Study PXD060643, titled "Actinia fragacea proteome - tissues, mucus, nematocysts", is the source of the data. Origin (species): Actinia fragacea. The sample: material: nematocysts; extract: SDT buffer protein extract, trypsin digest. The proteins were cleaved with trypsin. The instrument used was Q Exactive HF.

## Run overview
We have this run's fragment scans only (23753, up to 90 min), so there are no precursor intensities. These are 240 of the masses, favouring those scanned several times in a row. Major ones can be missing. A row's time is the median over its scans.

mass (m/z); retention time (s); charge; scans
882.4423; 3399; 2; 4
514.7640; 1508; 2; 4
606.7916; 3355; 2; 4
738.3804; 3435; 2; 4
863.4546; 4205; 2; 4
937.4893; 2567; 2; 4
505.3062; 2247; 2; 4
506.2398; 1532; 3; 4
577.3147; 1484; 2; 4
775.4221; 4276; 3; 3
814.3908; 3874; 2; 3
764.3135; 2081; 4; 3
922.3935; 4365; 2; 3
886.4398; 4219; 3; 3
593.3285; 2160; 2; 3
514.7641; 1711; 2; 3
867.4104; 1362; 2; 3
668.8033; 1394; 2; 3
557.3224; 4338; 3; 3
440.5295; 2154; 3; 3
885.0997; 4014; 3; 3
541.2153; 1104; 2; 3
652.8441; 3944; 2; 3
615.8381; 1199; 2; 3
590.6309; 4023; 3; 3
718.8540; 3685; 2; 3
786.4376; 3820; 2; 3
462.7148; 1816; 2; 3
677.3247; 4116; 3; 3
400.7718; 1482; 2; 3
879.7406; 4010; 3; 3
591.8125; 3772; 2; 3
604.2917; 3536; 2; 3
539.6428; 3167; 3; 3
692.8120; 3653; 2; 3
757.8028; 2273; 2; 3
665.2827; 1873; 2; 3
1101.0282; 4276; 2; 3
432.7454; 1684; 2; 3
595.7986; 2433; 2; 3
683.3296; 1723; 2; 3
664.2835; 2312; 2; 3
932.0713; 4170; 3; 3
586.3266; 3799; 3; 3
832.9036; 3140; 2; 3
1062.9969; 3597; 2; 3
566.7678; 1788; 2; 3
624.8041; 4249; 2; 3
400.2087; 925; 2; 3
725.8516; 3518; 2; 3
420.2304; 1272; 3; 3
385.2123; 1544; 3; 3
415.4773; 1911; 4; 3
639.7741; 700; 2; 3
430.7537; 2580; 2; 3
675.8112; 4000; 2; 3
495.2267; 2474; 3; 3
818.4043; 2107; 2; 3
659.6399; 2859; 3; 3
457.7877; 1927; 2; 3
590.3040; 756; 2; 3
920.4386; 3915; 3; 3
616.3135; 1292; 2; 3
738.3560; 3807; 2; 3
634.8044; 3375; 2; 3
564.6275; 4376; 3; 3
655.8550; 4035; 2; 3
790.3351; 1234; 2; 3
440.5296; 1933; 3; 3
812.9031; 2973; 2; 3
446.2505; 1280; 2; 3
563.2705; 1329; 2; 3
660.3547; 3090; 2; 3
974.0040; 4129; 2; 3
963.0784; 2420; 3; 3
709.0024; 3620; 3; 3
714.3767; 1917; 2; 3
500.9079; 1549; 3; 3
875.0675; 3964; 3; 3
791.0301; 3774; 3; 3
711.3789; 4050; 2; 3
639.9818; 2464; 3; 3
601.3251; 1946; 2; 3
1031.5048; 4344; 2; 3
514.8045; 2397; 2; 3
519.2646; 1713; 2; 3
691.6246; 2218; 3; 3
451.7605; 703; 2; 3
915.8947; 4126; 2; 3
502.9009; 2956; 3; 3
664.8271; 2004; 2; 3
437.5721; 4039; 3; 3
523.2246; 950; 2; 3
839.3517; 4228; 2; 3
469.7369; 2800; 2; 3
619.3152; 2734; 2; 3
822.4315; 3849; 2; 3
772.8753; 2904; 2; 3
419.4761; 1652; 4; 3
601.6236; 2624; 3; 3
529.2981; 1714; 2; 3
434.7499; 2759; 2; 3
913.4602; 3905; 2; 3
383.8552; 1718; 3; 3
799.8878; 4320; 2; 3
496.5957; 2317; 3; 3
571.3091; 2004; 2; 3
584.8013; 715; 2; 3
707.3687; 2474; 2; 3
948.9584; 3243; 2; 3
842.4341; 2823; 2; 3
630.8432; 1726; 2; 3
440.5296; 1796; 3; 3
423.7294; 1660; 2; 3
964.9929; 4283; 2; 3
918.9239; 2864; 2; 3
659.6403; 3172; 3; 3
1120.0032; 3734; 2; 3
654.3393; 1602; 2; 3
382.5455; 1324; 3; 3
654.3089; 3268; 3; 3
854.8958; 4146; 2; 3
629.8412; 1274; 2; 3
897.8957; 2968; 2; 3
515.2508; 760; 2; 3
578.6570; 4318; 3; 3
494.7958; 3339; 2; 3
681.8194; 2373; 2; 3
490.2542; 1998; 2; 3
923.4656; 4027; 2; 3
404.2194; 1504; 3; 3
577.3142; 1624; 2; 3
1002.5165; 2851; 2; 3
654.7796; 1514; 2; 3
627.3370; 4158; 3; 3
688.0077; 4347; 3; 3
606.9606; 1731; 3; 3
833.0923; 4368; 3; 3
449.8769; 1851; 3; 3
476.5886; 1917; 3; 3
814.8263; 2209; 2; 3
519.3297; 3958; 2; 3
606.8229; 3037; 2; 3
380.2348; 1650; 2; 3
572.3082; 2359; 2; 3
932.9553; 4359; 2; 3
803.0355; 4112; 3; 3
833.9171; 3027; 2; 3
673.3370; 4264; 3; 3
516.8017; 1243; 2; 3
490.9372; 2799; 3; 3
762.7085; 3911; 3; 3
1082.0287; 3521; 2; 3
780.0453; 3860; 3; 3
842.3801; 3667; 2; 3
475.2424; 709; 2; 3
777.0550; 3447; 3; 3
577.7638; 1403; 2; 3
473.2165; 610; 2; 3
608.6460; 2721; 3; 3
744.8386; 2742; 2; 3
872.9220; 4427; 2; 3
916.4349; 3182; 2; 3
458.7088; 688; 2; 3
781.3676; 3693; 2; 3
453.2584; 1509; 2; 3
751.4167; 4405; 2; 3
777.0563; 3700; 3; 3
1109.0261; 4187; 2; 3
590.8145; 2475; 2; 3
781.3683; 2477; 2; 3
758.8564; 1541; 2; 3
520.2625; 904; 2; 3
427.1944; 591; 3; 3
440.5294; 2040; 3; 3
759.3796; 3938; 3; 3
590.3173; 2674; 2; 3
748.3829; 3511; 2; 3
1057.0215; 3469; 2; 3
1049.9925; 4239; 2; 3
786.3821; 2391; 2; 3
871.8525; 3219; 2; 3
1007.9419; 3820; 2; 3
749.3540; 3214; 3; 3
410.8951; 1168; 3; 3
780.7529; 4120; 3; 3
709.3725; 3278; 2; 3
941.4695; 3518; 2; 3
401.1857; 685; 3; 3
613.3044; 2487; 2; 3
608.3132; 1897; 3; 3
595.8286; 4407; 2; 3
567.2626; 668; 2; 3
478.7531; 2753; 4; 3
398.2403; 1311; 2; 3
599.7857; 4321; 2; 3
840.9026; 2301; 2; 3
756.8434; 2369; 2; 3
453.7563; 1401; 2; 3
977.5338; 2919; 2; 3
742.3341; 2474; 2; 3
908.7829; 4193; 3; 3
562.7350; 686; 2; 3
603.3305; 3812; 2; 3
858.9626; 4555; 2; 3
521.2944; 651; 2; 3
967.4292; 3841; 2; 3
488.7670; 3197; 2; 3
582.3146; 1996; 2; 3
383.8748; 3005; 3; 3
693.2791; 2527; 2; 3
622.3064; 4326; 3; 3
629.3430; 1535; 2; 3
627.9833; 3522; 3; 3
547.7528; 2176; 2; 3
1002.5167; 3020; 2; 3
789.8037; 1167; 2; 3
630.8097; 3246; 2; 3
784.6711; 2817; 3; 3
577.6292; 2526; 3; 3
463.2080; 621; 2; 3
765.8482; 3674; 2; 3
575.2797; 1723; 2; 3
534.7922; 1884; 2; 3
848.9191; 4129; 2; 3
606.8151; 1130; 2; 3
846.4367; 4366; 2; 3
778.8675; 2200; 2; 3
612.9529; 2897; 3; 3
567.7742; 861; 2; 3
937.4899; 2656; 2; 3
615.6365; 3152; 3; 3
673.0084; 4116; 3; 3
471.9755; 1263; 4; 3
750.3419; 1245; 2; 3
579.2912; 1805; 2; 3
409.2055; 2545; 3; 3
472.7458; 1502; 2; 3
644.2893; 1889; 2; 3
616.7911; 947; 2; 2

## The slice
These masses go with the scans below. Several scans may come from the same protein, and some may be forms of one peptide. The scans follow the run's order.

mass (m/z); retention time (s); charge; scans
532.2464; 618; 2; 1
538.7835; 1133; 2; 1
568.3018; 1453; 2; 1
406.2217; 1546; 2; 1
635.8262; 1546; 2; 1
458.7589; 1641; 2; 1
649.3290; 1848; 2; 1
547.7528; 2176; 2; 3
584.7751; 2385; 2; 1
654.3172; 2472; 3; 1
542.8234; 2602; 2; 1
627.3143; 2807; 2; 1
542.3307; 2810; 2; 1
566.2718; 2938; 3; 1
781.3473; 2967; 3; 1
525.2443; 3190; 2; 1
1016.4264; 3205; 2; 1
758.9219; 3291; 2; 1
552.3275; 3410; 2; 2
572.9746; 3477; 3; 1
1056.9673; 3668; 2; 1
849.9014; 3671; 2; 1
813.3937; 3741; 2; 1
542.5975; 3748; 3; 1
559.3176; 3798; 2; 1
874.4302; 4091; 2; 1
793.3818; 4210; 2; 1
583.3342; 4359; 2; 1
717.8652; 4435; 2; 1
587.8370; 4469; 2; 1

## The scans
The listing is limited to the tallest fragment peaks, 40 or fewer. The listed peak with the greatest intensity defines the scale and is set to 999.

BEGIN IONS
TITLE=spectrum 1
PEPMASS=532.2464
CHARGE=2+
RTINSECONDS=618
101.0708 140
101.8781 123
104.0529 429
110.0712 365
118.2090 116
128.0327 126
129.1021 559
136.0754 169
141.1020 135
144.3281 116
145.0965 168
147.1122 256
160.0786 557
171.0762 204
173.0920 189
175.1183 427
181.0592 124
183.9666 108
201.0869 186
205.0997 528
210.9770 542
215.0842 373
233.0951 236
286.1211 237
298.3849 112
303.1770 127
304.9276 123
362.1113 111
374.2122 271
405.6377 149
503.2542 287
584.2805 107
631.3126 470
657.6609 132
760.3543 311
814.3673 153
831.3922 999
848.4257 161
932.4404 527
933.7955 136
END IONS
Top candidate: MTAEQEAQR, 0.99
Source protein: Filamin-A-like (LOC116303125, A0A6P8IN39, Actinia tenebrosa)
Peak annotations: 175.1183: y1, 303.1770: y2, 374.2122: y3, 503.2542: y4, 631.3126: y5, 760.3543: y6, 831.3922: y7, 932.4404: y8, 233.0951: b2, 814.3673: y7-NH3, 215.0842: b2-H2O, 286.1211: b3-H2O, 205.0997: a2, 145.0965: internal-TA-CO, 173.0920: internal-TA, 201.0869: internal-AE, 101.0708: imm(Q), 104.0529: imm(M)

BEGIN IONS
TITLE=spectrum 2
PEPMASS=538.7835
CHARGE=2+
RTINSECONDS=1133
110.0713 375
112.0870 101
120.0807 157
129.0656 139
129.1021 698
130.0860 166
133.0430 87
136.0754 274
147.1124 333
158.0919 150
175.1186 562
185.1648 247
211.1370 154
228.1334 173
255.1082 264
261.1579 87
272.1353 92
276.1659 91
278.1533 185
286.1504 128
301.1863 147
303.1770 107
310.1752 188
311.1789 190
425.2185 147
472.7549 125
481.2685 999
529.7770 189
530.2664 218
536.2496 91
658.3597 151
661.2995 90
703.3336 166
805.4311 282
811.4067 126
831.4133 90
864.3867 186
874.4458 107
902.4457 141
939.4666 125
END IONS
Top candidate: DRFQNIGAR, 0.99
Source protein: 60 kDa heat shock protein, mitochondrial-like (LOC116296731, A0A6P8HZE9, Actinia tenebrosa)
Peak annotations: 175.1186: y1, 303.1770: y3, 658.3597: y6, 805.4311: y7, 481.2685: y8(2+), 272.1353: b2, 661.2995: b5, 831.4133: b7, 902.4457: b8, 158.0919: y1-NH3, 286.1504: y3-NH3, 472.7549: y8-NH3(2+), 255.1082: b2-NH3, 874.4458: a8, 529.7770: precursor-H2O(2+), 530.2664: precursor-NH3(2+), 129.0656: internal-GA, 228.1334: internal-NI, 112.0870: imm(R-NH3), 120.0807: imm(F)

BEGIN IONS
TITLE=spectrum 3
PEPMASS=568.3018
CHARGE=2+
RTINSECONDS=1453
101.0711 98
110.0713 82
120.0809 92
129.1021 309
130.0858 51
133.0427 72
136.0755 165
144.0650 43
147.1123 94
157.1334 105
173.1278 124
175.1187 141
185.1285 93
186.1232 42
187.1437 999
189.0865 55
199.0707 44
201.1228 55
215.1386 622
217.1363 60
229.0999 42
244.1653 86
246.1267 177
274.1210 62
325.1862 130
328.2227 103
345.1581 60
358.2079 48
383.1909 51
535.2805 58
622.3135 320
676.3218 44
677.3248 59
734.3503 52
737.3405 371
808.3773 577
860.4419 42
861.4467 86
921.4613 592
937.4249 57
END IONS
Top candidate: TLLADSSTTAR, 0.99
Source protein: Unconventional myosin-VIIa-like (LOC116295229, A0A6P8HR51, Actinia tenebrosa)
Peak annotations: 175.1187: y1, 535.2805: y5, 622.3135: y6, 737.3405: y7, 808.3773: y8, 921.4613: y9, 215.1386: b2, 328.2227: b3, 187.1437: a2, 157.1334: internal-LA-CO, 185.1285: internal-LA, 189.0865: internal-ST

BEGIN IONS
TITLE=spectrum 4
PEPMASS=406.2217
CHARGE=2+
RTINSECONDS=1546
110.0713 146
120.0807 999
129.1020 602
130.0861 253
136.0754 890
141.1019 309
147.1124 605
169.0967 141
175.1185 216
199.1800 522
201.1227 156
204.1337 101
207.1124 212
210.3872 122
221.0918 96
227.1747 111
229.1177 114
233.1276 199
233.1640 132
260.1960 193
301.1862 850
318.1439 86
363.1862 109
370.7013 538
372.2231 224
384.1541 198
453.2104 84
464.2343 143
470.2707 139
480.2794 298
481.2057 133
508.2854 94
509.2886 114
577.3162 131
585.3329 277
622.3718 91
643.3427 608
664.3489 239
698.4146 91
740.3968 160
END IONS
Top candidate: APYGYLK, 0.99
Source protein: Chitinase-3-like protein 1 (LOC116288313, A0A6P8H3L0, Actinia tenebrosa)
Peak annotations: 147.1124: y1, 260.1960: y2, 480.2794: y4, 643.3427: y5, 740.3968: y6, 370.7013: y6(2+), 169.0967: b2, 129.1020: y1-H2O, 130.0861: y1-NH3, 141.1019: a2, 318.1439: internal-PYG, 384.1541: internal-YGY, 481.2057: internal-PYGY, 136.0754: imm(Y)

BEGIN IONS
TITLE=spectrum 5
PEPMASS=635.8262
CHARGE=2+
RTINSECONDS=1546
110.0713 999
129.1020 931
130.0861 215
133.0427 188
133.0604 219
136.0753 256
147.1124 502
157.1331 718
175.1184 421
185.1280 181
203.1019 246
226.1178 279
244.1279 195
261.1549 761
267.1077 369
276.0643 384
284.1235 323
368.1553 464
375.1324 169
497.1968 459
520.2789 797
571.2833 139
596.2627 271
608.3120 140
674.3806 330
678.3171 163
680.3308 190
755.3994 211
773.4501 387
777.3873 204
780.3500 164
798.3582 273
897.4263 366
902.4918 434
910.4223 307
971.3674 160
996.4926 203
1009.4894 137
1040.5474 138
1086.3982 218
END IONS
Top candidate: C(cam)FLDFLNVNK via the M+1 peak, 0.25; else HESDKGQDVKK, 0.15
The fragments do not clearly separate these candidates.
Source protein: Uncharacterized protein LOC116307107 isoform X1 (LOC116307107, A0A6P8J7N7, Actinia tenebrosa), if the peptide is right
Peak annotations, assuming the first: 147.1124: y1, 261.1549: y2, 910.4223: b7, 1009.4894: b8, 129.1020: y1-H2O, 130.0861: y1-NH3, 244.1279: y2-NH3, 133.0427: a1

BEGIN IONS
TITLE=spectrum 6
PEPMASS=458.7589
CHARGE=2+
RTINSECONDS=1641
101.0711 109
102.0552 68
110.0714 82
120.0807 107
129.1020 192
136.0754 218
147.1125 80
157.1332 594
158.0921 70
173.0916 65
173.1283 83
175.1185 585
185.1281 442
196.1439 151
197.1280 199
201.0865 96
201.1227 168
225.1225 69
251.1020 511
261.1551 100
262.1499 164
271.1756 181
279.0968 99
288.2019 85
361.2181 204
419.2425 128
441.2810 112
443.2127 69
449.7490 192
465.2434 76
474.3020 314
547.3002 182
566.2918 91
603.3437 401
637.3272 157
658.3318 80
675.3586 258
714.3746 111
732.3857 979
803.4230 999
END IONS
Top candidate: IAEELVSR, 0.99
Source protein: UDP-glucuronosyltransferase 1-2-like isoform X1 (LOC116295243, A0A6P8I1Z0, Actinia tenebrosa)
Peak annotations: 175.1185: y1, 262.1499: y2, 361.2181: y3, 474.3020: y4, 603.3437: y5, 732.3857: y6, 803.4230: y7, 185.1281: b2, 443.2127: b4, 158.0921: y1-NH3, 714.3746: y6-H2O, 157.1332: a2, 449.7490: precursor-H2O(2+), 173.0916: internal-AE-CO, 201.0865: internal-AE, 102.0552: imm(E)

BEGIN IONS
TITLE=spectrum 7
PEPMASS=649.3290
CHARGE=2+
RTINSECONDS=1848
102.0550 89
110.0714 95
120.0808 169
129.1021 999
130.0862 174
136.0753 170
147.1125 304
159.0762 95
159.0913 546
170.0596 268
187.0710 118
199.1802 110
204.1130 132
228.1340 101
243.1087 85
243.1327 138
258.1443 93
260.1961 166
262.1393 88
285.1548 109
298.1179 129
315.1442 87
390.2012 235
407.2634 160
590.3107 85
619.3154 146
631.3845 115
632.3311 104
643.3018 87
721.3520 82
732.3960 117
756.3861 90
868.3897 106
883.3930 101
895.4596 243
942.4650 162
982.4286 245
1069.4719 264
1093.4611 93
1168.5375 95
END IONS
Top candidate: KVWNAC(cam)LYDK via the M+1 peak, 0.99
Source protein: FAD-linked oxidoreductase DDB_G0289697-like (LOC116302398, A0A6P8IKQ8, Actinia tenebrosa)
Peak annotations: 147.1125: y1, 262.1393: y2, 883.3930: y7, 1069.4719: y8, 1168.5375: y9, 129.1021: y1-H2O, 130.0862: y1-NH3, 136.0753: imm(Y), 159.0913: imm(W)

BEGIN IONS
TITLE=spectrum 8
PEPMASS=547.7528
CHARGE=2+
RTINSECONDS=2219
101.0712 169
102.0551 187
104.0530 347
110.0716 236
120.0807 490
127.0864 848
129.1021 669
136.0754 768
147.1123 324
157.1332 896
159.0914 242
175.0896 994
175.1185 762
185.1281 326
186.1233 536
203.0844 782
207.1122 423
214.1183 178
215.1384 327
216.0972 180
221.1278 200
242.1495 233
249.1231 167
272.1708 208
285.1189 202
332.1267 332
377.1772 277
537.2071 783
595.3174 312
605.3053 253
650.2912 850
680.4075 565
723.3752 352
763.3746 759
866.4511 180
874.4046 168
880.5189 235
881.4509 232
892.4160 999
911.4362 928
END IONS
Top candidate: AMELLC(cam)SDR, 0.99
Source protein: Trifunctional purine biosynthetic protein adenosine-3 (LOC116296447, A0A6P8HY73, Actinia tenebrosa)
Peak annotations: 175.1185: y1, 377.1772: y3, 537.2071: y4, 650.2912: y5, 763.3746: y6, 892.4160: y7, 203.0844: b2, 332.1267: b3, 874.4046: y7-H2O, 175.0896: a2, 102.0551: imm(E), 104.0530: imm(M)

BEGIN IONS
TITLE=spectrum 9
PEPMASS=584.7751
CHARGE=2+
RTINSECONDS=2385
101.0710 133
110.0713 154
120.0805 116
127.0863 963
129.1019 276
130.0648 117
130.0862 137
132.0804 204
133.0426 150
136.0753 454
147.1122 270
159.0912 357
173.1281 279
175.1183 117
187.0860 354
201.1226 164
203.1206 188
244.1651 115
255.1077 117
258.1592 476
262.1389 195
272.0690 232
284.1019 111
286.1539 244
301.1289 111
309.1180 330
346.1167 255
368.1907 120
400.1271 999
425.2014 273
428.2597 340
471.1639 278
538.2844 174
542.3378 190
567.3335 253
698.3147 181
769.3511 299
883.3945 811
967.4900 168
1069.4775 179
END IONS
Top candidate: VWNAC(cam)LYDK, 0.99
Source protein: FAD-linked oxidoreductase DDB_G0289697-like (LOC116302398, A0A6P8IKQ8, Actinia tenebrosa)
Peak annotations: 147.1122: y1, 262.1389: y2, 425.2014: y3, 538.2844: y4, 698.3147: y5, 769.3511: y6, 883.3945: y7, 1069.4775: y8, 286.1539: b2, 129.1019: y1-H2O, 130.0862: y1-NH3, 258.1592: a2, 346.1167: internal-NAC(cam), 133.0426: imm(C(cam)), 136.0753: imm(Y), 159.0912: imm(W)

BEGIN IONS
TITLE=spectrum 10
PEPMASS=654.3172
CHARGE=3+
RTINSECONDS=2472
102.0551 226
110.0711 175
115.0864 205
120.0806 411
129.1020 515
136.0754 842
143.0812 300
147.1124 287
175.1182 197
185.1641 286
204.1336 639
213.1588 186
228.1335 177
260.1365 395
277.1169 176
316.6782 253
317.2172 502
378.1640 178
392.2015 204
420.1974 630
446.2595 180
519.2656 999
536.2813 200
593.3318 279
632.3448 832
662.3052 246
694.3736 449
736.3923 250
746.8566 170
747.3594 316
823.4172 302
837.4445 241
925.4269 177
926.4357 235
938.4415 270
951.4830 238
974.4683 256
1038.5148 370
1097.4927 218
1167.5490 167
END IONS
Top candidate: no confident match

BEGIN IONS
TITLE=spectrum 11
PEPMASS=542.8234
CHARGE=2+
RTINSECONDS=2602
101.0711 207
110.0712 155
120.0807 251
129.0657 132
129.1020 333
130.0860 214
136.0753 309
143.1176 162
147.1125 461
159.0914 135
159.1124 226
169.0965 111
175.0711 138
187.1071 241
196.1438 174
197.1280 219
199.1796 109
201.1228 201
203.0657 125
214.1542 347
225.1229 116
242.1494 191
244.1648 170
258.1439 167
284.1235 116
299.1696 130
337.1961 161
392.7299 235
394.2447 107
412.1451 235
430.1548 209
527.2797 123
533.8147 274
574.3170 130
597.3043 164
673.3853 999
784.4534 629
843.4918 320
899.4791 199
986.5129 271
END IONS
Top candidate: QLGLPTSLQK, 0.90
Source protein: Ribosome assembly factor mrt4 (LOC116290128, A0A6P8HBI4, Actinia tenebrosa)
Peak annotations: 147.1125: y1, 673.3853: y6, 337.1961: y6(2+), 843.4918: y8, 242.1494: b2, 299.1696: b3, 129.1020: y1-H2O, 130.0860: y1-NH3, 258.1439: y2-NH3, 225.1229: b2-NH3, 394.2447: b4-H2O, 101.0711: a1, 214.1542: a2, 533.8147: precursor-H2O(2+), 201.1228: internal-SL, 527.2797: internal-PTSLQ

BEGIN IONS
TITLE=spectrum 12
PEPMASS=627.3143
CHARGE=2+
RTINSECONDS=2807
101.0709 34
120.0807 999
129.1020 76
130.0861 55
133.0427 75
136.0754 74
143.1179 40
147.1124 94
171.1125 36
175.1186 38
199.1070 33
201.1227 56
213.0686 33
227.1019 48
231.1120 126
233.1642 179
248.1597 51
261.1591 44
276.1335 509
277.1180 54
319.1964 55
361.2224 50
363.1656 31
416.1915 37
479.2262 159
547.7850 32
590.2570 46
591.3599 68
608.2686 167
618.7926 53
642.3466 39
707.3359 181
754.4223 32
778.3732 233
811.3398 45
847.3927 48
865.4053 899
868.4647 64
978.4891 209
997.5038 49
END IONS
Top candidate: GAFISAVEC(cam)ATK, 0.99
Source protein: Pyrroline-5-carboxylate reductase (LOC116305329, A0A6P8IUV2, Actinia tenebrosa)
Peak annotations: 147.1124: y1, 248.1597: y2, 319.1964: y3, 479.2262: y4, 608.2686: y5, 707.3359: y6, 778.3732: y7, 865.4053: y8, 978.4891: y9, 276.1335: b3, 129.1020: y1-H2O, 130.0861: y1-NH3, 590.2570: y5-H2O, 847.3927: y8-H2O, 101.0709: a2, 618.7926: precursor-NH3(2+), 143.1179: internal-AV-CO, 171.1125: internal-AV, 201.1227: internal-IS, 233.1642: internal-FI-CO, 261.1591: internal-FI, 120.0807: imm(F), 133.0427: imm(C(cam))

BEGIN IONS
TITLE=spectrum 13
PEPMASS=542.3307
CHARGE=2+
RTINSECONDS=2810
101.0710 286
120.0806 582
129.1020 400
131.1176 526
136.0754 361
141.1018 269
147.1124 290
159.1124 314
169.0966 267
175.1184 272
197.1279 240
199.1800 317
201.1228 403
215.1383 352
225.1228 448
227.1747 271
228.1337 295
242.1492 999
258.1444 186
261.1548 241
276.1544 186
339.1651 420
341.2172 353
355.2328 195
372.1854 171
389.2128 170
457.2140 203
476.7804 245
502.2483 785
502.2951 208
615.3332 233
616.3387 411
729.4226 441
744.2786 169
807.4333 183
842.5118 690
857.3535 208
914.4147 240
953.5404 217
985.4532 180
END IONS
Top candidate: IQLLNLQNK, 0.99
Source protein: Alpha-soluble NSF attachment protein-like (LOC116298444, A0A6P8IBE6, Actinia tenebrosa)
Peak annotations: 147.1124: y1, 261.1548: y2, 389.2128: y3, 502.2951: y4, 616.3387: y5, 729.4226: y6, 842.5118: y7, 242.1492: b2, 355.2328: b3, 129.1020: y1-H2O, 372.1854: y3-NH3, 953.5404: y8-NH3, 225.1228: b2-NH3, 341.2172: internal-LLN, 101.0710: imm(Q)

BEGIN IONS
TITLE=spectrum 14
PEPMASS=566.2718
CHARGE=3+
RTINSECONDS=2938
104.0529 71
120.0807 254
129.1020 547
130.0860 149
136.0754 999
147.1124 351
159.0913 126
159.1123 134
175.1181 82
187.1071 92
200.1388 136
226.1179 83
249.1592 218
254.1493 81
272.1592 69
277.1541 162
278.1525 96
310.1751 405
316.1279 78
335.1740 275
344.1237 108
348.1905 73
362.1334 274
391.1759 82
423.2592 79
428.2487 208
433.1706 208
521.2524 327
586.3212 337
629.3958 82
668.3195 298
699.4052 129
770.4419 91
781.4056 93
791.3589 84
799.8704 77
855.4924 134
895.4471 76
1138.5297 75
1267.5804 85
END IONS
Top candidate: unknown

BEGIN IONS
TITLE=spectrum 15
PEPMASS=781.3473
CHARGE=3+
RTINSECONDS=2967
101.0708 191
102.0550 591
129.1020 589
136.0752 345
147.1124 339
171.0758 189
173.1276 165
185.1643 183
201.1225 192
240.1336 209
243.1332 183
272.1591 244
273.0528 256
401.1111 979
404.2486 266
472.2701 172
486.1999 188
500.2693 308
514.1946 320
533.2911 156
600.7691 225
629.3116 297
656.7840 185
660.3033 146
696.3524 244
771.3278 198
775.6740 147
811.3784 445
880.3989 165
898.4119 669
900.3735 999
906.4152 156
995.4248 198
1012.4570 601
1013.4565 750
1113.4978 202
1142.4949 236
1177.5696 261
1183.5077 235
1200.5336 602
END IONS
Top candidate: C(pyrocam)EQIKEELESTNSDYEKEK, 0.75
Source protein: 60 kDa heat shock protein, mitochondrial-like (LOC116296731, A0A6P8HZE9, Actinia tenebrosa), if the peptide is right
Peak annotations: 147.1124: y1, 404.2486: y3, 533.2911: y4, 696.3524: y5, 811.3784: y6, 898.4119: y7, 1012.4570: y8, 1113.4978: y9, 1200.5336: y10, 600.7691: y10(2+), 273.0528: b2, 401.1111: b3, 514.1946: b4, 771.3278: b6, 900.3735: b7, 1013.4565: b8, 1142.4949: b9, 129.1020: y1-H2O, 880.3989: y7-H2O, 995.4248: y8-NH3, 1183.5077: y10-NH3, 906.4152: y15-NH3(2+), 656.7840: b11-H2O(2+), 486.1999: a4, 775.6740: precursor-NH3(3+), 243.1332: internal-EL, 500.2693: internal-IKEE, 101.0708: imm(Q), 102.0550: imm(E), 136.0752: imm(Y)

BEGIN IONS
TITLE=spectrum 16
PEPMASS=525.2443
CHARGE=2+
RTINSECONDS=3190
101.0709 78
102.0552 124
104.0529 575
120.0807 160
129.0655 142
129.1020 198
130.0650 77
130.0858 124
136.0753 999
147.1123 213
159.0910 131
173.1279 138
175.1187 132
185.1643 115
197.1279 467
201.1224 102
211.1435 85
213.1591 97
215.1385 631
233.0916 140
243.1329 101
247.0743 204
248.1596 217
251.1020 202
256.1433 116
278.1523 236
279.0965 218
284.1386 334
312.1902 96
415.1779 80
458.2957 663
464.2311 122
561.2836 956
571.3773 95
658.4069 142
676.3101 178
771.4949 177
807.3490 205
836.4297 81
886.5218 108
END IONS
Top candidate: EIMDPWMK, 0.99
Source protein: glutamyl aminopeptidase (LOC116299877, A0A6P8I8R5, Actinia tenebrosa)
Peak annotations: 147.1123: y1, 278.1523: y2, 464.2311: y3, 561.2836: y4, 676.3101: y5, 807.3490: y6, 243.1329: b2, 129.1020: y1-H2O, 130.0858: y1-NH3, 102.0552: a1, 215.1385: a2, 415.1779: internal-PWM, 104.0529: imm(M), 159.0910: imm(W)
Likely interfering peptide: YDLSIPITK, 2+, precursor 525.30. Ions: 248.1596: y2, 279.0965: b2, 458.2957: y4, 571.3773: y5, 658.4069: y6, 771.4949: y7, 886.5218: y8

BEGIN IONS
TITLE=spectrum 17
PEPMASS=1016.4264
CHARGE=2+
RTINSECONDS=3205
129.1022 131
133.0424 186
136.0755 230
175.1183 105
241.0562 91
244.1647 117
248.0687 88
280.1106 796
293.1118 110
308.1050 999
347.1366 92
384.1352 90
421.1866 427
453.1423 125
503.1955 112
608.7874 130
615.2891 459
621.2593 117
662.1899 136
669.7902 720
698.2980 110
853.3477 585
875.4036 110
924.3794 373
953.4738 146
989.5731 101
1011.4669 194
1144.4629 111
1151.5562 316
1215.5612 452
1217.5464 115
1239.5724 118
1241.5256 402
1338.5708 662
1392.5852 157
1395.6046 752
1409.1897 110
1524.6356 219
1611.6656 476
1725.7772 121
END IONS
Top candidate: C(cam)FISEGPPGYAPYC(cam)EER, 0.90
Source protein: Unconventional myosin-VIIa-like (LOC116295229, A0A6P8HR51, Actinia tenebrosa)
Peak annotations: 175.1183: y1, 853.3477: y6, 924.3794: y7, 1144.4629: y9, 1241.5256: y10, 621.2593: y10(2+), 1338.5708: y11, 669.7902: y11(2+), 1395.6046: y12, 698.2980: y12(2+), 1524.6356: y13, 1611.6656: y14, 308.1050: b2, 421.1866: b3, 133.0424: a1, 280.1106: a2, 453.1423: internal-YC(cam)E, 136.0755: imm(Y)

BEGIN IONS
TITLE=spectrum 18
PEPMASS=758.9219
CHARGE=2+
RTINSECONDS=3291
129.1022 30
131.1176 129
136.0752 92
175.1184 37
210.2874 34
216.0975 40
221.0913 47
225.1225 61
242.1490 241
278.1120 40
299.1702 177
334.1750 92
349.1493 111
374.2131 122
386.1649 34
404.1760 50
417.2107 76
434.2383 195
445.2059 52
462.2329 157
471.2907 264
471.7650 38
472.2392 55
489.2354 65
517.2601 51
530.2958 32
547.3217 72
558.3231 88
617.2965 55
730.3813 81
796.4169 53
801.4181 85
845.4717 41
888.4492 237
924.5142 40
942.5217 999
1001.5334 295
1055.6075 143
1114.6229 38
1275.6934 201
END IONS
Top candidate: LQGYIPSSLSPNIK, 0.99
Source protein: UDP-glucuronosyltransferase 1-2-like isoform X1 (LOC116295243, A0A6P8I1Z0, Actinia tenebrosa)
Peak annotations: 471.2907: y4, 558.3231: y5, 845.4717: y8, 942.5217: y9, 471.7650: y9(2+), 1055.6075: y10, 1275.6934: y12, 242.1490: b2, 299.1702: b3, 462.2329: b4, 129.1022: y1-H2O, 924.5142: y9-H2O, 225.1225: b2-NH3, 445.2059: b4-NH3, 434.2383: a4, 221.0913: internal-GY, 334.1750: internal-GYI, 349.1493: internal-QGY, 472.2392: internal-PSSLS, 136.0752: imm(Y)

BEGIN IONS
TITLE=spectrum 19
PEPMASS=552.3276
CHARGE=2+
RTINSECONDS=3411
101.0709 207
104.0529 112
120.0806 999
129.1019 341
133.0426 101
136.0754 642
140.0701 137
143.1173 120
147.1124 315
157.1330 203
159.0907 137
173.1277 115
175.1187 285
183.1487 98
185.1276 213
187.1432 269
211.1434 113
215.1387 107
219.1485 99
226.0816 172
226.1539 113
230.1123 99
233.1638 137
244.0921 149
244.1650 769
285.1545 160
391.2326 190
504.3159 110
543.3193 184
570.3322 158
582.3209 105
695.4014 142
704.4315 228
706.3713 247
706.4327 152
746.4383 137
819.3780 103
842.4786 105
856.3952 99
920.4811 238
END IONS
Top candidate: QTGLTVLFPK, 0.99
Source protein: Uncharacterized protein LOC116294117 (LOC116294117, A0A6P8HXW1, Actinia tenebrosa)
Peak annotations: 147.1124: y1, 244.1650: y2, 391.2326: y3, 504.3159: y4, 704.4315: y6, 230.1123: b2, 129.1019: y1-H2O, 226.1539: y2-H2O, 582.3209: b6-H2O, 695.4014: b7-H2O, 842.4786: b8-H2O, 101.0709: a1, 543.3193: precursor-H2O(2+), 187.1432: internal-LT-CO, 215.1387: internal-LT, 120.0806: imm(F)

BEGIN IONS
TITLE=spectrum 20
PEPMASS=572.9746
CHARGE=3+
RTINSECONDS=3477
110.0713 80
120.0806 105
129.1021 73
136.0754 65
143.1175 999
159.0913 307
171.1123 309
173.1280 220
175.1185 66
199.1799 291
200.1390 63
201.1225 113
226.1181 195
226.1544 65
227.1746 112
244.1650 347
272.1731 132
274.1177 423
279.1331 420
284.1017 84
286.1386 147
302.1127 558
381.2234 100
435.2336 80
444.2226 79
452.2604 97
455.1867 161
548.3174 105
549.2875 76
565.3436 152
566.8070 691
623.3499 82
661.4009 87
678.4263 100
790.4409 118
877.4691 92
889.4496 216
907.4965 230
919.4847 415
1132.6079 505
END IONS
Top candidate: AVDWLPQNDLLAHPK, 0.99
Source protein: UDP-glucuronosyltransferase 1-2-like isoform X1 (LOC116295243, A0A6P8I1Z0, Actinia tenebrosa)
Peak annotations: 244.1650: y2, 381.2234: y3, 452.2604: y4, 565.3436: y5, 678.4263: y6, 907.4965: y8, 1132.6079: y10, 566.8070: y10(2+), 623.3499: y11(2+), 171.1123: b2, 286.1386: b3, 129.1021: y1-H2O, 226.1544: y2-H2O, 435.2336: y4-NH3, 548.3174: y5-NH3, 661.4009: y6-NH3, 143.1175: a2, 199.1799: internal-LL-CO, 226.1181: internal-PQ, 227.1746: internal-LL, 274.1177: internal-DW-CO, 302.1127: internal-DW, 455.1867: internal-PQND, 110.0713: imm(H), 159.0913: imm(W)

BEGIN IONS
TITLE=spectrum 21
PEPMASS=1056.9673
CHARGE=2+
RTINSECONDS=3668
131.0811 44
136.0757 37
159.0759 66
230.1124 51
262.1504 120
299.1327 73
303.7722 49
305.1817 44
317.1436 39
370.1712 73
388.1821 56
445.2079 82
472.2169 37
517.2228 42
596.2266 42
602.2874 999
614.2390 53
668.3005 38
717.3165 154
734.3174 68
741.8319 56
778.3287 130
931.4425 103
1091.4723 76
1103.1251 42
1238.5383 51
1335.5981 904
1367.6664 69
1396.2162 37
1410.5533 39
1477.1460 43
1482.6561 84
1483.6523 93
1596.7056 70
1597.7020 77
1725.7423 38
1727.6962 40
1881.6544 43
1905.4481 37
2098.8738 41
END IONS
Top candidate: SAASAENFPFC(cam)TIDPNESR, 0.99
Source protein: Obg-like ATPase 1 (LOC116297917, A0A6P8I3M8, Actinia tenebrosa)
Peak annotations: 262.1504: y2, 602.2874: y5, 717.3165: y6, 931.4425: y8, 1091.4723: y9, 1238.5383: y10, 1335.5981: y11, 668.3005: y11(2+), 1482.6561: y12, 741.8319: y12(2+), 1596.7056: y13, 1725.7423: y14, 159.0759: b2, 230.1124: b3, 317.1436: b4, 388.1821: b5, 517.2228: b6, 778.3287: b8, 299.1327: b4-H2O, 370.1712: b5-H2O, 614.2390: b7-NH3, 131.0811: a2, 734.3174: internal-PFC(cam)TID, 1483.6523: y12 M+1, 1597.7020: y13 M+1

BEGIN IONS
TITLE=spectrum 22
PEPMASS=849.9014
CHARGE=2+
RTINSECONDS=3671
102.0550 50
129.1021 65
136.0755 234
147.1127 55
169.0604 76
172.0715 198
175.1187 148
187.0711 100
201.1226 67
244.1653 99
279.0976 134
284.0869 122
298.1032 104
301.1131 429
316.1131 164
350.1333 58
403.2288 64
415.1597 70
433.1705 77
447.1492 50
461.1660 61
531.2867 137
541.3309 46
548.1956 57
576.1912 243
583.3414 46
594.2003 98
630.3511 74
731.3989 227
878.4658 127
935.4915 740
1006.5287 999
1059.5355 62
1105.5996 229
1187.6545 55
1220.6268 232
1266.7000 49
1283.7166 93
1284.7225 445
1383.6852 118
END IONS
Top candidate: EGEYDVAGFTVGAVER, 0.99
Source protein: Trifunctional purine biosynthetic protein adenosine-3 (LOC116296447, A0A6P8HY73, Actinia tenebrosa)
Peak annotations: 175.1187: y1, 403.2288: y3, 531.2867: y5, 630.3511: y6, 731.3989: y7, 878.4658: y8, 935.4915: y9, 1006.5287: y10, 1105.5996: y11, 1220.6268: y12, 1383.6852: y13, 187.0711: b2, 316.1131: b3, 594.2003: b5, 169.0604: b2-H2O, 298.1032: b3-H2O, 461.1660: b4-H2O, 576.1912: b5-H2O, 102.0550: a1, 201.1226: internal-TV, 279.0976: internal-YD, 350.1333: internal-GEY, 136.0755: imm(Y)

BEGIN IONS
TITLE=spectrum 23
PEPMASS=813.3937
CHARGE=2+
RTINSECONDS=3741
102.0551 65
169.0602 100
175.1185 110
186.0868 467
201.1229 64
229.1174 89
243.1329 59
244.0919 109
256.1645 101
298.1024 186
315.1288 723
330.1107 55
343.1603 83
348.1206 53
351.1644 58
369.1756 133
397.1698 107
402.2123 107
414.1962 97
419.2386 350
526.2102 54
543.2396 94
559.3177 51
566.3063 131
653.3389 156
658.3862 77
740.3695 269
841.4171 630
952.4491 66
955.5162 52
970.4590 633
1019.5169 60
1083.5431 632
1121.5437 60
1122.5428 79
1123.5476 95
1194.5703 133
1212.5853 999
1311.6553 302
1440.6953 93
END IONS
Top candidate: ANEVELETSSFPFR, 0.99
Source protein: FAD-linked oxidoreductase DDB_G0289697-like (LOC116302398, A0A6P8IKQ8, Actinia tenebrosa)
Peak annotations: 175.1185: y1, 419.2386: y3, 566.3063: y4, 653.3389: y5, 740.3695: y6, 841.4171: y7, 970.4590: y8, 1083.5431: y9, 1212.5853: y10, 1311.6553: y11, 1440.6953: y12, 186.0868: b2, 315.1288: b3, 414.1962: b4, 543.2396: b5, 402.2123: y3-NH3, 952.4491: y8-H2O, 1194.5703: y10-H2O, 169.0602: b2-NH3, 298.1024: b3-NH3, 397.1698: b4-NH3, 526.2102: b5-NH3, 201.1229: internal-EV-CO, 229.1174: internal-EV, 243.1329: internal-EL, 244.0919: internal-NE, 343.1603: internal-NEV, 102.0551: imm(E)

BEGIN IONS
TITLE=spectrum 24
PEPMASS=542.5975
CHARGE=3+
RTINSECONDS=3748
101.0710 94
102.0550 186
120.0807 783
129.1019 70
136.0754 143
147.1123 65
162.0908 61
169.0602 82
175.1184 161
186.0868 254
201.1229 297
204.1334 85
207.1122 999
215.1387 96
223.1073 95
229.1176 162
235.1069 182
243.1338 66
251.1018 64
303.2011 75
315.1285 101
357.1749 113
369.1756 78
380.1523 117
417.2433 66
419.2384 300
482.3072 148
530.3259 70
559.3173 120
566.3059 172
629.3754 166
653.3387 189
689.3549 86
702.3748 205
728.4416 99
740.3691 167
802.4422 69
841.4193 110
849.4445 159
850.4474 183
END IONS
The same neutral mass as scan 23, in a different charge state and at about the same time. Shared peaks include scan 23's b2, b3, y1, y3, y4, y5, y6 and y7.
Top candidate: ANEVELETSSFPFR, 0.99
Source protein: FAD-linked oxidoreductase DDB_G0289697-like (LOC116302398, A0A6P8IKQ8, Actinia tenebrosa)
Peak annotations: 175.1184: y1, 419.2384: y3, 566.3059: y4, 653.3387: y5, 740.3691: y6, 841.4193: y7, 186.0868: b2, 315.1285: b3, 169.0602: b2-NH3, 102.0550: imm(E), 120.0807: imm(F)
Likely interfering peptide: DIQVFPPLR, 2+, precursor 542.81. Ions: 229.1176: b2, 357.1749: b3, 482.3072: y4, 629.3754: y5, 728.4416: y6

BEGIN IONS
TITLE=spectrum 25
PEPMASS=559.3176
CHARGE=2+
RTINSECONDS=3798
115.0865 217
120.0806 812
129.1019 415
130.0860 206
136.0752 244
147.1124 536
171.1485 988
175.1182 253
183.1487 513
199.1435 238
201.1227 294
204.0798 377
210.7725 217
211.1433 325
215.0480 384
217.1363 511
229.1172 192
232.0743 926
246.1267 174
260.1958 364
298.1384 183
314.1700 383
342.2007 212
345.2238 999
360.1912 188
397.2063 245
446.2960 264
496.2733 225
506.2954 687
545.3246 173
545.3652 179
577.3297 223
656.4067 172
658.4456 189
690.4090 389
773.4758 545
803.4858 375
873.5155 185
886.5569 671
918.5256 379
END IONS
Top candidate: AC(cam)LDLVSVLK, 0.99
Source protein: Endothelin-converting enzyme 1-like (LOC116291405, A0A6P8HDF4, Actinia tenebrosa)
Peak annotations: 147.1124: y1, 260.1958: y2, 446.2960: y4, 545.3652: y5, 658.4456: y6, 773.4758: y7, 886.5569: y8, 232.0743: b2, 129.1019: y1-H2O, 130.0860: y1-NH3, 204.0798: a2, 342.2007: internal-LDL
Likely interfering peptide: VVDLLAPYVK, 2+, precursor 558.84. Ions: 199.1435: b2, 314.1700: b3, 506.2954: y4, 577.3297: y5, 918.5256: y8

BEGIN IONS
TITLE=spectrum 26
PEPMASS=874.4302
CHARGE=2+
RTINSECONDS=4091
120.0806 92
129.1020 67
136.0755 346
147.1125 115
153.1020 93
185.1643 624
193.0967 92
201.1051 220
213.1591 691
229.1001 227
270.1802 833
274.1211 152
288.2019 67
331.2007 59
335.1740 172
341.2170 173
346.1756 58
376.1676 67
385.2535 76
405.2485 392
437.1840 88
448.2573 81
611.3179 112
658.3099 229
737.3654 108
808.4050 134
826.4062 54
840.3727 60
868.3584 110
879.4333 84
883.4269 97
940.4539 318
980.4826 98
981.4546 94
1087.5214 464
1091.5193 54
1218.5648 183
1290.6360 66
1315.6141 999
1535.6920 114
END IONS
Top candidate: IVGYPMFGGSQYIGMK, 0.99
Source protein: UDP-glucuronosyltransferase 1-2-like isoform X1 (LOC116295243, A0A6P8I1Z0, Actinia tenebrosa)
Peak annotations: 147.1125: y1, 335.1740: y3, 448.2573: y4, 611.3179: y5, 826.4062: y7, 883.4269: y8, 940.4539: y9, 1087.5214: y10, 1218.5648: y11, 1315.6141: y12, 658.3099: y12(2+), 1535.6920: y14, 213.1591: b2, 270.1802: b3, 808.4050: b7, 129.1020: y1-H2O, 185.1643: a2, 201.1051: internal-PM-CO, 229.1001: internal-PM, 376.1676: internal-PMF, 120.0806: imm(F), 136.0755: imm(Y)
Likely interfering peptide: LC(cam)YVALDFEQEM(ox)QTAASSSSLEK, 3+, precursor 875.07. Ions: 274.1211: b2, 437.1840: b3, 737.3654: y7, 879.4333: y9, 980.4826: y10

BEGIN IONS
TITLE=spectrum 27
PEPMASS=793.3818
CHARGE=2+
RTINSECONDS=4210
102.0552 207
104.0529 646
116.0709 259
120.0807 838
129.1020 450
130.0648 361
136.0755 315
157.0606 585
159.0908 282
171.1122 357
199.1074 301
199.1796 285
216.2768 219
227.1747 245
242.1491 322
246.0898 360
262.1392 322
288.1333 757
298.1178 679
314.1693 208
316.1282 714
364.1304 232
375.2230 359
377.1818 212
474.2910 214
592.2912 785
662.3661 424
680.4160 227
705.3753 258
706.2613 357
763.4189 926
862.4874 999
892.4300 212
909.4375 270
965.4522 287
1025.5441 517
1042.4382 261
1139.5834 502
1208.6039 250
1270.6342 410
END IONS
Top candidate: EWMNYVTSTVLDK, 0.99
Source protein: Uncharacterized protein LOC116294117 (LOC116294117, A0A6P8HXW1, Actinia tenebrosa)
Peak annotations: 262.1392: y2, 375.2230: y3, 474.2910: y4, 662.3661: y6, 763.4189: y7, 862.4874: y8, 1025.5441: y9, 1139.5834: y10, 1270.6342: y11, 316.1282: b2, 129.1020: y1-H2O, 298.1178: b2-H2O, 706.2613: b5-H2O, 102.0552: a1, 288.1333: a2, 246.0898: internal-MN, 377.1818: internal-NYV, 104.0529: imm(M), 136.0755: imm(Y), 159.0908: imm(W)

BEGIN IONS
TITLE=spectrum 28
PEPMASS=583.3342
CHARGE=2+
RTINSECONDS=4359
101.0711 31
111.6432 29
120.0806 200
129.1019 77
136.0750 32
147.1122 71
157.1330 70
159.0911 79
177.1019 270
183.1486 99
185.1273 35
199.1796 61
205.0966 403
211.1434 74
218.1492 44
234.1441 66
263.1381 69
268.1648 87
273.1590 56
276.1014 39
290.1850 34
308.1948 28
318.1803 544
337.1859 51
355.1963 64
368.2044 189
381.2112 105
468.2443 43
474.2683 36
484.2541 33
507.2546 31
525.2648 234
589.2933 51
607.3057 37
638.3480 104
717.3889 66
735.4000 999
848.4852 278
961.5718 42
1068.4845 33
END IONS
Top candidate: GFILPLGSFSK, 0.99
Source protein: FAD-linked oxidoreductase DDB_G0289697-like (LOC116302398, A0A6P8IKQ8, Actinia tenebrosa)
Peak annotations: 147.1122: y1, 234.1441: y2, 381.2112: y3, 468.2443: y4, 525.2648: y5, 263.1381: y5(2+), 638.3480: y6, 735.4000: y7, 368.2044: y7(2+), 848.4852: y8, 961.5718: y9, 205.0966: b2, 318.1803: b3, 129.1019: y1-H2O, 507.2546: y5-H2O, 717.3889: y7-H2O, 177.1019: a2, 290.1850: a3, 183.1486: internal-LP-CO, 211.1434: internal-LP, 268.1648: internal-PLG, 355.1963: internal-PLGS, 589.2933: internal-PLGSFS, 120.0806: imm(F)

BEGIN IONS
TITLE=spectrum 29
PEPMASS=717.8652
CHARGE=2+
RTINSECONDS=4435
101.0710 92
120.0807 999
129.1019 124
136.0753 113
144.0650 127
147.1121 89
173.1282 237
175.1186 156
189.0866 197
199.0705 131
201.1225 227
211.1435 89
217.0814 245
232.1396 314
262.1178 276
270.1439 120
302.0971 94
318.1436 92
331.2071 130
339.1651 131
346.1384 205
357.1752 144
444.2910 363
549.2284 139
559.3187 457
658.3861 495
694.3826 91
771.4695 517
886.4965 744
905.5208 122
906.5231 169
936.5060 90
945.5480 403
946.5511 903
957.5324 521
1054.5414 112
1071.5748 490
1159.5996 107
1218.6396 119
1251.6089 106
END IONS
Top candidate: DTFNADLVDLVGR, 0.99
Source protein: Unconventional myosin-VIIa-like (LOC116295229, A0A6P8HR51, Actinia tenebrosa)
Peak annotations: 175.1186: y1, 232.1396: y2, 331.2071: y3, 444.2910: y4, 559.3187: y5, 658.3861: y6, 771.4695: y7, 886.4965: y8, 957.5324: y9, 1071.5748: y10, 1218.6396: y11, 217.0814: b2, 549.2284: b5, 1054.5414: y10-NH3, 199.0705: b2-H2O, 346.1384: b3-H2O, 189.0866: a2, 262.1178: internal-FN, 120.0807: imm(F)

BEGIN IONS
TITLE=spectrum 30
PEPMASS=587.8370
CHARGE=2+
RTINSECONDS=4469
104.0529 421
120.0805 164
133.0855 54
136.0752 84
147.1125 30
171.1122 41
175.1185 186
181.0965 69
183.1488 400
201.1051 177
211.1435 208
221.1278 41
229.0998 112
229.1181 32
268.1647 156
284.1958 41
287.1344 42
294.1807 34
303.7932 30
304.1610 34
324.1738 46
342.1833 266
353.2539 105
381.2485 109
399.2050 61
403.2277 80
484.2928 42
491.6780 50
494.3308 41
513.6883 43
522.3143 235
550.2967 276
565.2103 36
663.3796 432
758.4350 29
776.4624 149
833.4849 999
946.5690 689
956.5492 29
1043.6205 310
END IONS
Top candidate: MPLGLLFVER, 0.99
Source protein: Neprilysin-like (LOC116290885, A0A6P8HBR9, Actinia tenebrosa)
Peak annotations: 175.1185: y1, 304.1610: y2, 403.2277: y3, 550.2967: y4, 663.3796: y5, 776.4624: y6, 833.4849: y7, 946.5690: y8, 1043.6205: y9, 522.3143: y9(2+), 229.0998: b2, 342.1833: b3, 399.2050: b4, 287.1344: y2-NH3, 324.1738: b3-H2O, 201.1051: a2, 171.1122: internal-LG, 183.1488: internal-PL-CO, 211.1435: internal-PL, 229.1181: internal-VE, 268.1647: internal-PLG, 284.1958: internal-LGL, 381.2485: internal-PLGL, 494.3308: internal-PLGLL, 104.0529: imm(M), 120.0805: imm(F)

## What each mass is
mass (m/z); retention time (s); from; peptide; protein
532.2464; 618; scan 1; MTAEQEAQR; Filamin-A-like (A0A6P8IN39)
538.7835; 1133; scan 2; DRFQNIGAR; 60 kDa heat shock protein, mitochondrial-like (A0A6P8HZE9)
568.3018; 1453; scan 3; TLLADSSTTAR; Unconventional myosin-VIIa-like (A0A6P8HR51)
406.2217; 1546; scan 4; APYGYLK; Chitinase-3-like protein 1 (A0A6P8H3L0)
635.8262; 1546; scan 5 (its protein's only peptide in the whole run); C(cam)FLDFLNVNK via the M+1 peak (only a guess); Uncharacterized protein LOC116307107 isoform X1 (A0A6P8J7N7), if the peptide is right (rests on one peptide)
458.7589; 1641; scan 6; IAEELVSR; UDP-glucuronosyltransferase 1-2-like isoform X1 (A0A6P8I1Z0)
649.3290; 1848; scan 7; KVWNAC(cam)LYDK via the M+1 peak; FAD-linked oxidoreductase DDB_G0289697-like (A0A6P8IKQ8)
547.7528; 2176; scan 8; AMELLC(cam)SDR; Trifunctional purine biosynthetic protein adenosine-3 (A0A6P8HY73)
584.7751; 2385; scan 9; VWNAC(cam)LYDK; FAD-linked oxidoreductase DDB_G0289697-like (A0A6P8IKQ8)
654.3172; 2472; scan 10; not assigned; -
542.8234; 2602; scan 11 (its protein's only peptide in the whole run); QLGLPTSLQK; Ribosome assembly factor mrt4 (A0A6P8HBI4) (rests on one peptide)
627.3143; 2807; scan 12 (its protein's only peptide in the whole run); GAFISAVEC(cam)ATK; Pyrroline-5-carboxylate reductase (A0A6P8IUV2) (rests on one peptide)
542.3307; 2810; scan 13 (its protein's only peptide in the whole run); IQLLNLQNK; Alpha-soluble NSF attachment protein-like (A0A6P8IBE6) (rests on one peptide)
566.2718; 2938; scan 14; not assigned; -
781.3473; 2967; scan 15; C(pyrocam)EQIKEELESTNSDYEKEK (uncertain); 60 kDa heat shock protein, mitochondrial-like (A0A6P8HZE9), if the peptide is right
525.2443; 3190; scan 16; EIMDPWMK; glutamyl aminopeptidase (A0A6P8I8R5)
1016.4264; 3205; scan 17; C(cam)FISEGPPGYAPYC(cam)EER; Unconventional myosin-VIIa-like (A0A6P8HR51)
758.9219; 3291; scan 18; LQGYIPSSLSPNIK; UDP-glucuronosyltransferase 1-2-like isoform X1 (A0A6P8I1Z0)
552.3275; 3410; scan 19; QTGLTVLFPK; Uncharacterized protein LOC116294117 (A0A6P8HXW1)
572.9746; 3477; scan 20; AVDWLPQNDLLAHPK; UDP-glucuronosyltransferase 1-2-like isoform X1 (A0A6P8I1Z0)
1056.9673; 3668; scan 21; SAASAENFPFC(cam)TIDPNESR; Obg-like ATPase 1 (A0A6P8I3M8)
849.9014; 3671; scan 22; EGEYDVAGFTVGAVER; Trifunctional purine biosynthetic protein adenosine-3 (A0A6P8HY73)
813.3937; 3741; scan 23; ANEVELETSSFPFR; FAD-linked oxidoreductase DDB_G0289697-like (A0A6P8IKQ8)
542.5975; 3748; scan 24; ANEVELETSSFPFR; FAD-linked oxidoreductase DDB_G0289697-like (A0A6P8IKQ8)
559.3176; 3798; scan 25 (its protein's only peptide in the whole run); AC(cam)LDLVSVLK; Endothelin-converting enzyme 1-like (A0A6P8HDF4) (rests on one peptide)
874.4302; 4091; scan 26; IVGYPMFGGSQYIGMK; UDP-glucuronosyltransferase 1-2-like isoform X1 (A0A6P8I1Z0)
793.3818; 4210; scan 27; EWMNYVTSTVLDK; Uncharacterized protein LOC116294117 (A0A6P8HXW1)
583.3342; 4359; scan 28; GFILPLGSFSK; FAD-linked oxidoreductase DDB_G0289697-like (A0A6P8IKQ8)
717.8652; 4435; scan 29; DTFNADLVDLVGR; Unconventional myosin-VIIa-like (A0A6P8HR51)
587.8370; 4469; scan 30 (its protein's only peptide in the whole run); MPLGLLFVER; Neprilysin-like (A0A6P8HBR9) (rests on one peptide)

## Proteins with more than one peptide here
- Scans 3, 17 and 29: 3 peptides of Unconventional myosin-VIIa-like (LOC116295229, A0A6P8HR51, Actinia tenebrosa). These scans cover residues 570-582, 1185-1201 and 1242-1252 of its 2158 residues.
- Scans 6, 18, 20 and 26: 4 peptides of UDP-glucuronosyltransferase 1-2-like isoform X1 (LOC116295243, A0A6P8I1Z0, Actinia tenebrosa). These scans cover residues 27-42, 44-51 and 331-359 of its 522 residues.
- Scans 7, 9, 23, 24 and 28: 4 peptides of FAD-linked oxidoreductase DDB_G0289697-like (LOC116302398, A0A6P8IKQ8, Actinia tenebrosa). These scans cover residues 30-39, 122-132 and 355-368 of its 444 residues.
- Scans 8 and 22: 2 peptides of Trifunctional purine biosynthetic protein adenosine-3 (LOC116296447, A0A6P8HY73, Actinia tenebrosa). These scans cover residues 538-553 and 961-969 of its 982 residues.
- Scans 19 and 27: 2 peptides of Uncharacterized protein LOC116294117 (LOC116294117, A0A6P8HXW1, Actinia tenebrosa). These scans cover residues 112-121 and 227-239 of its 263 residues.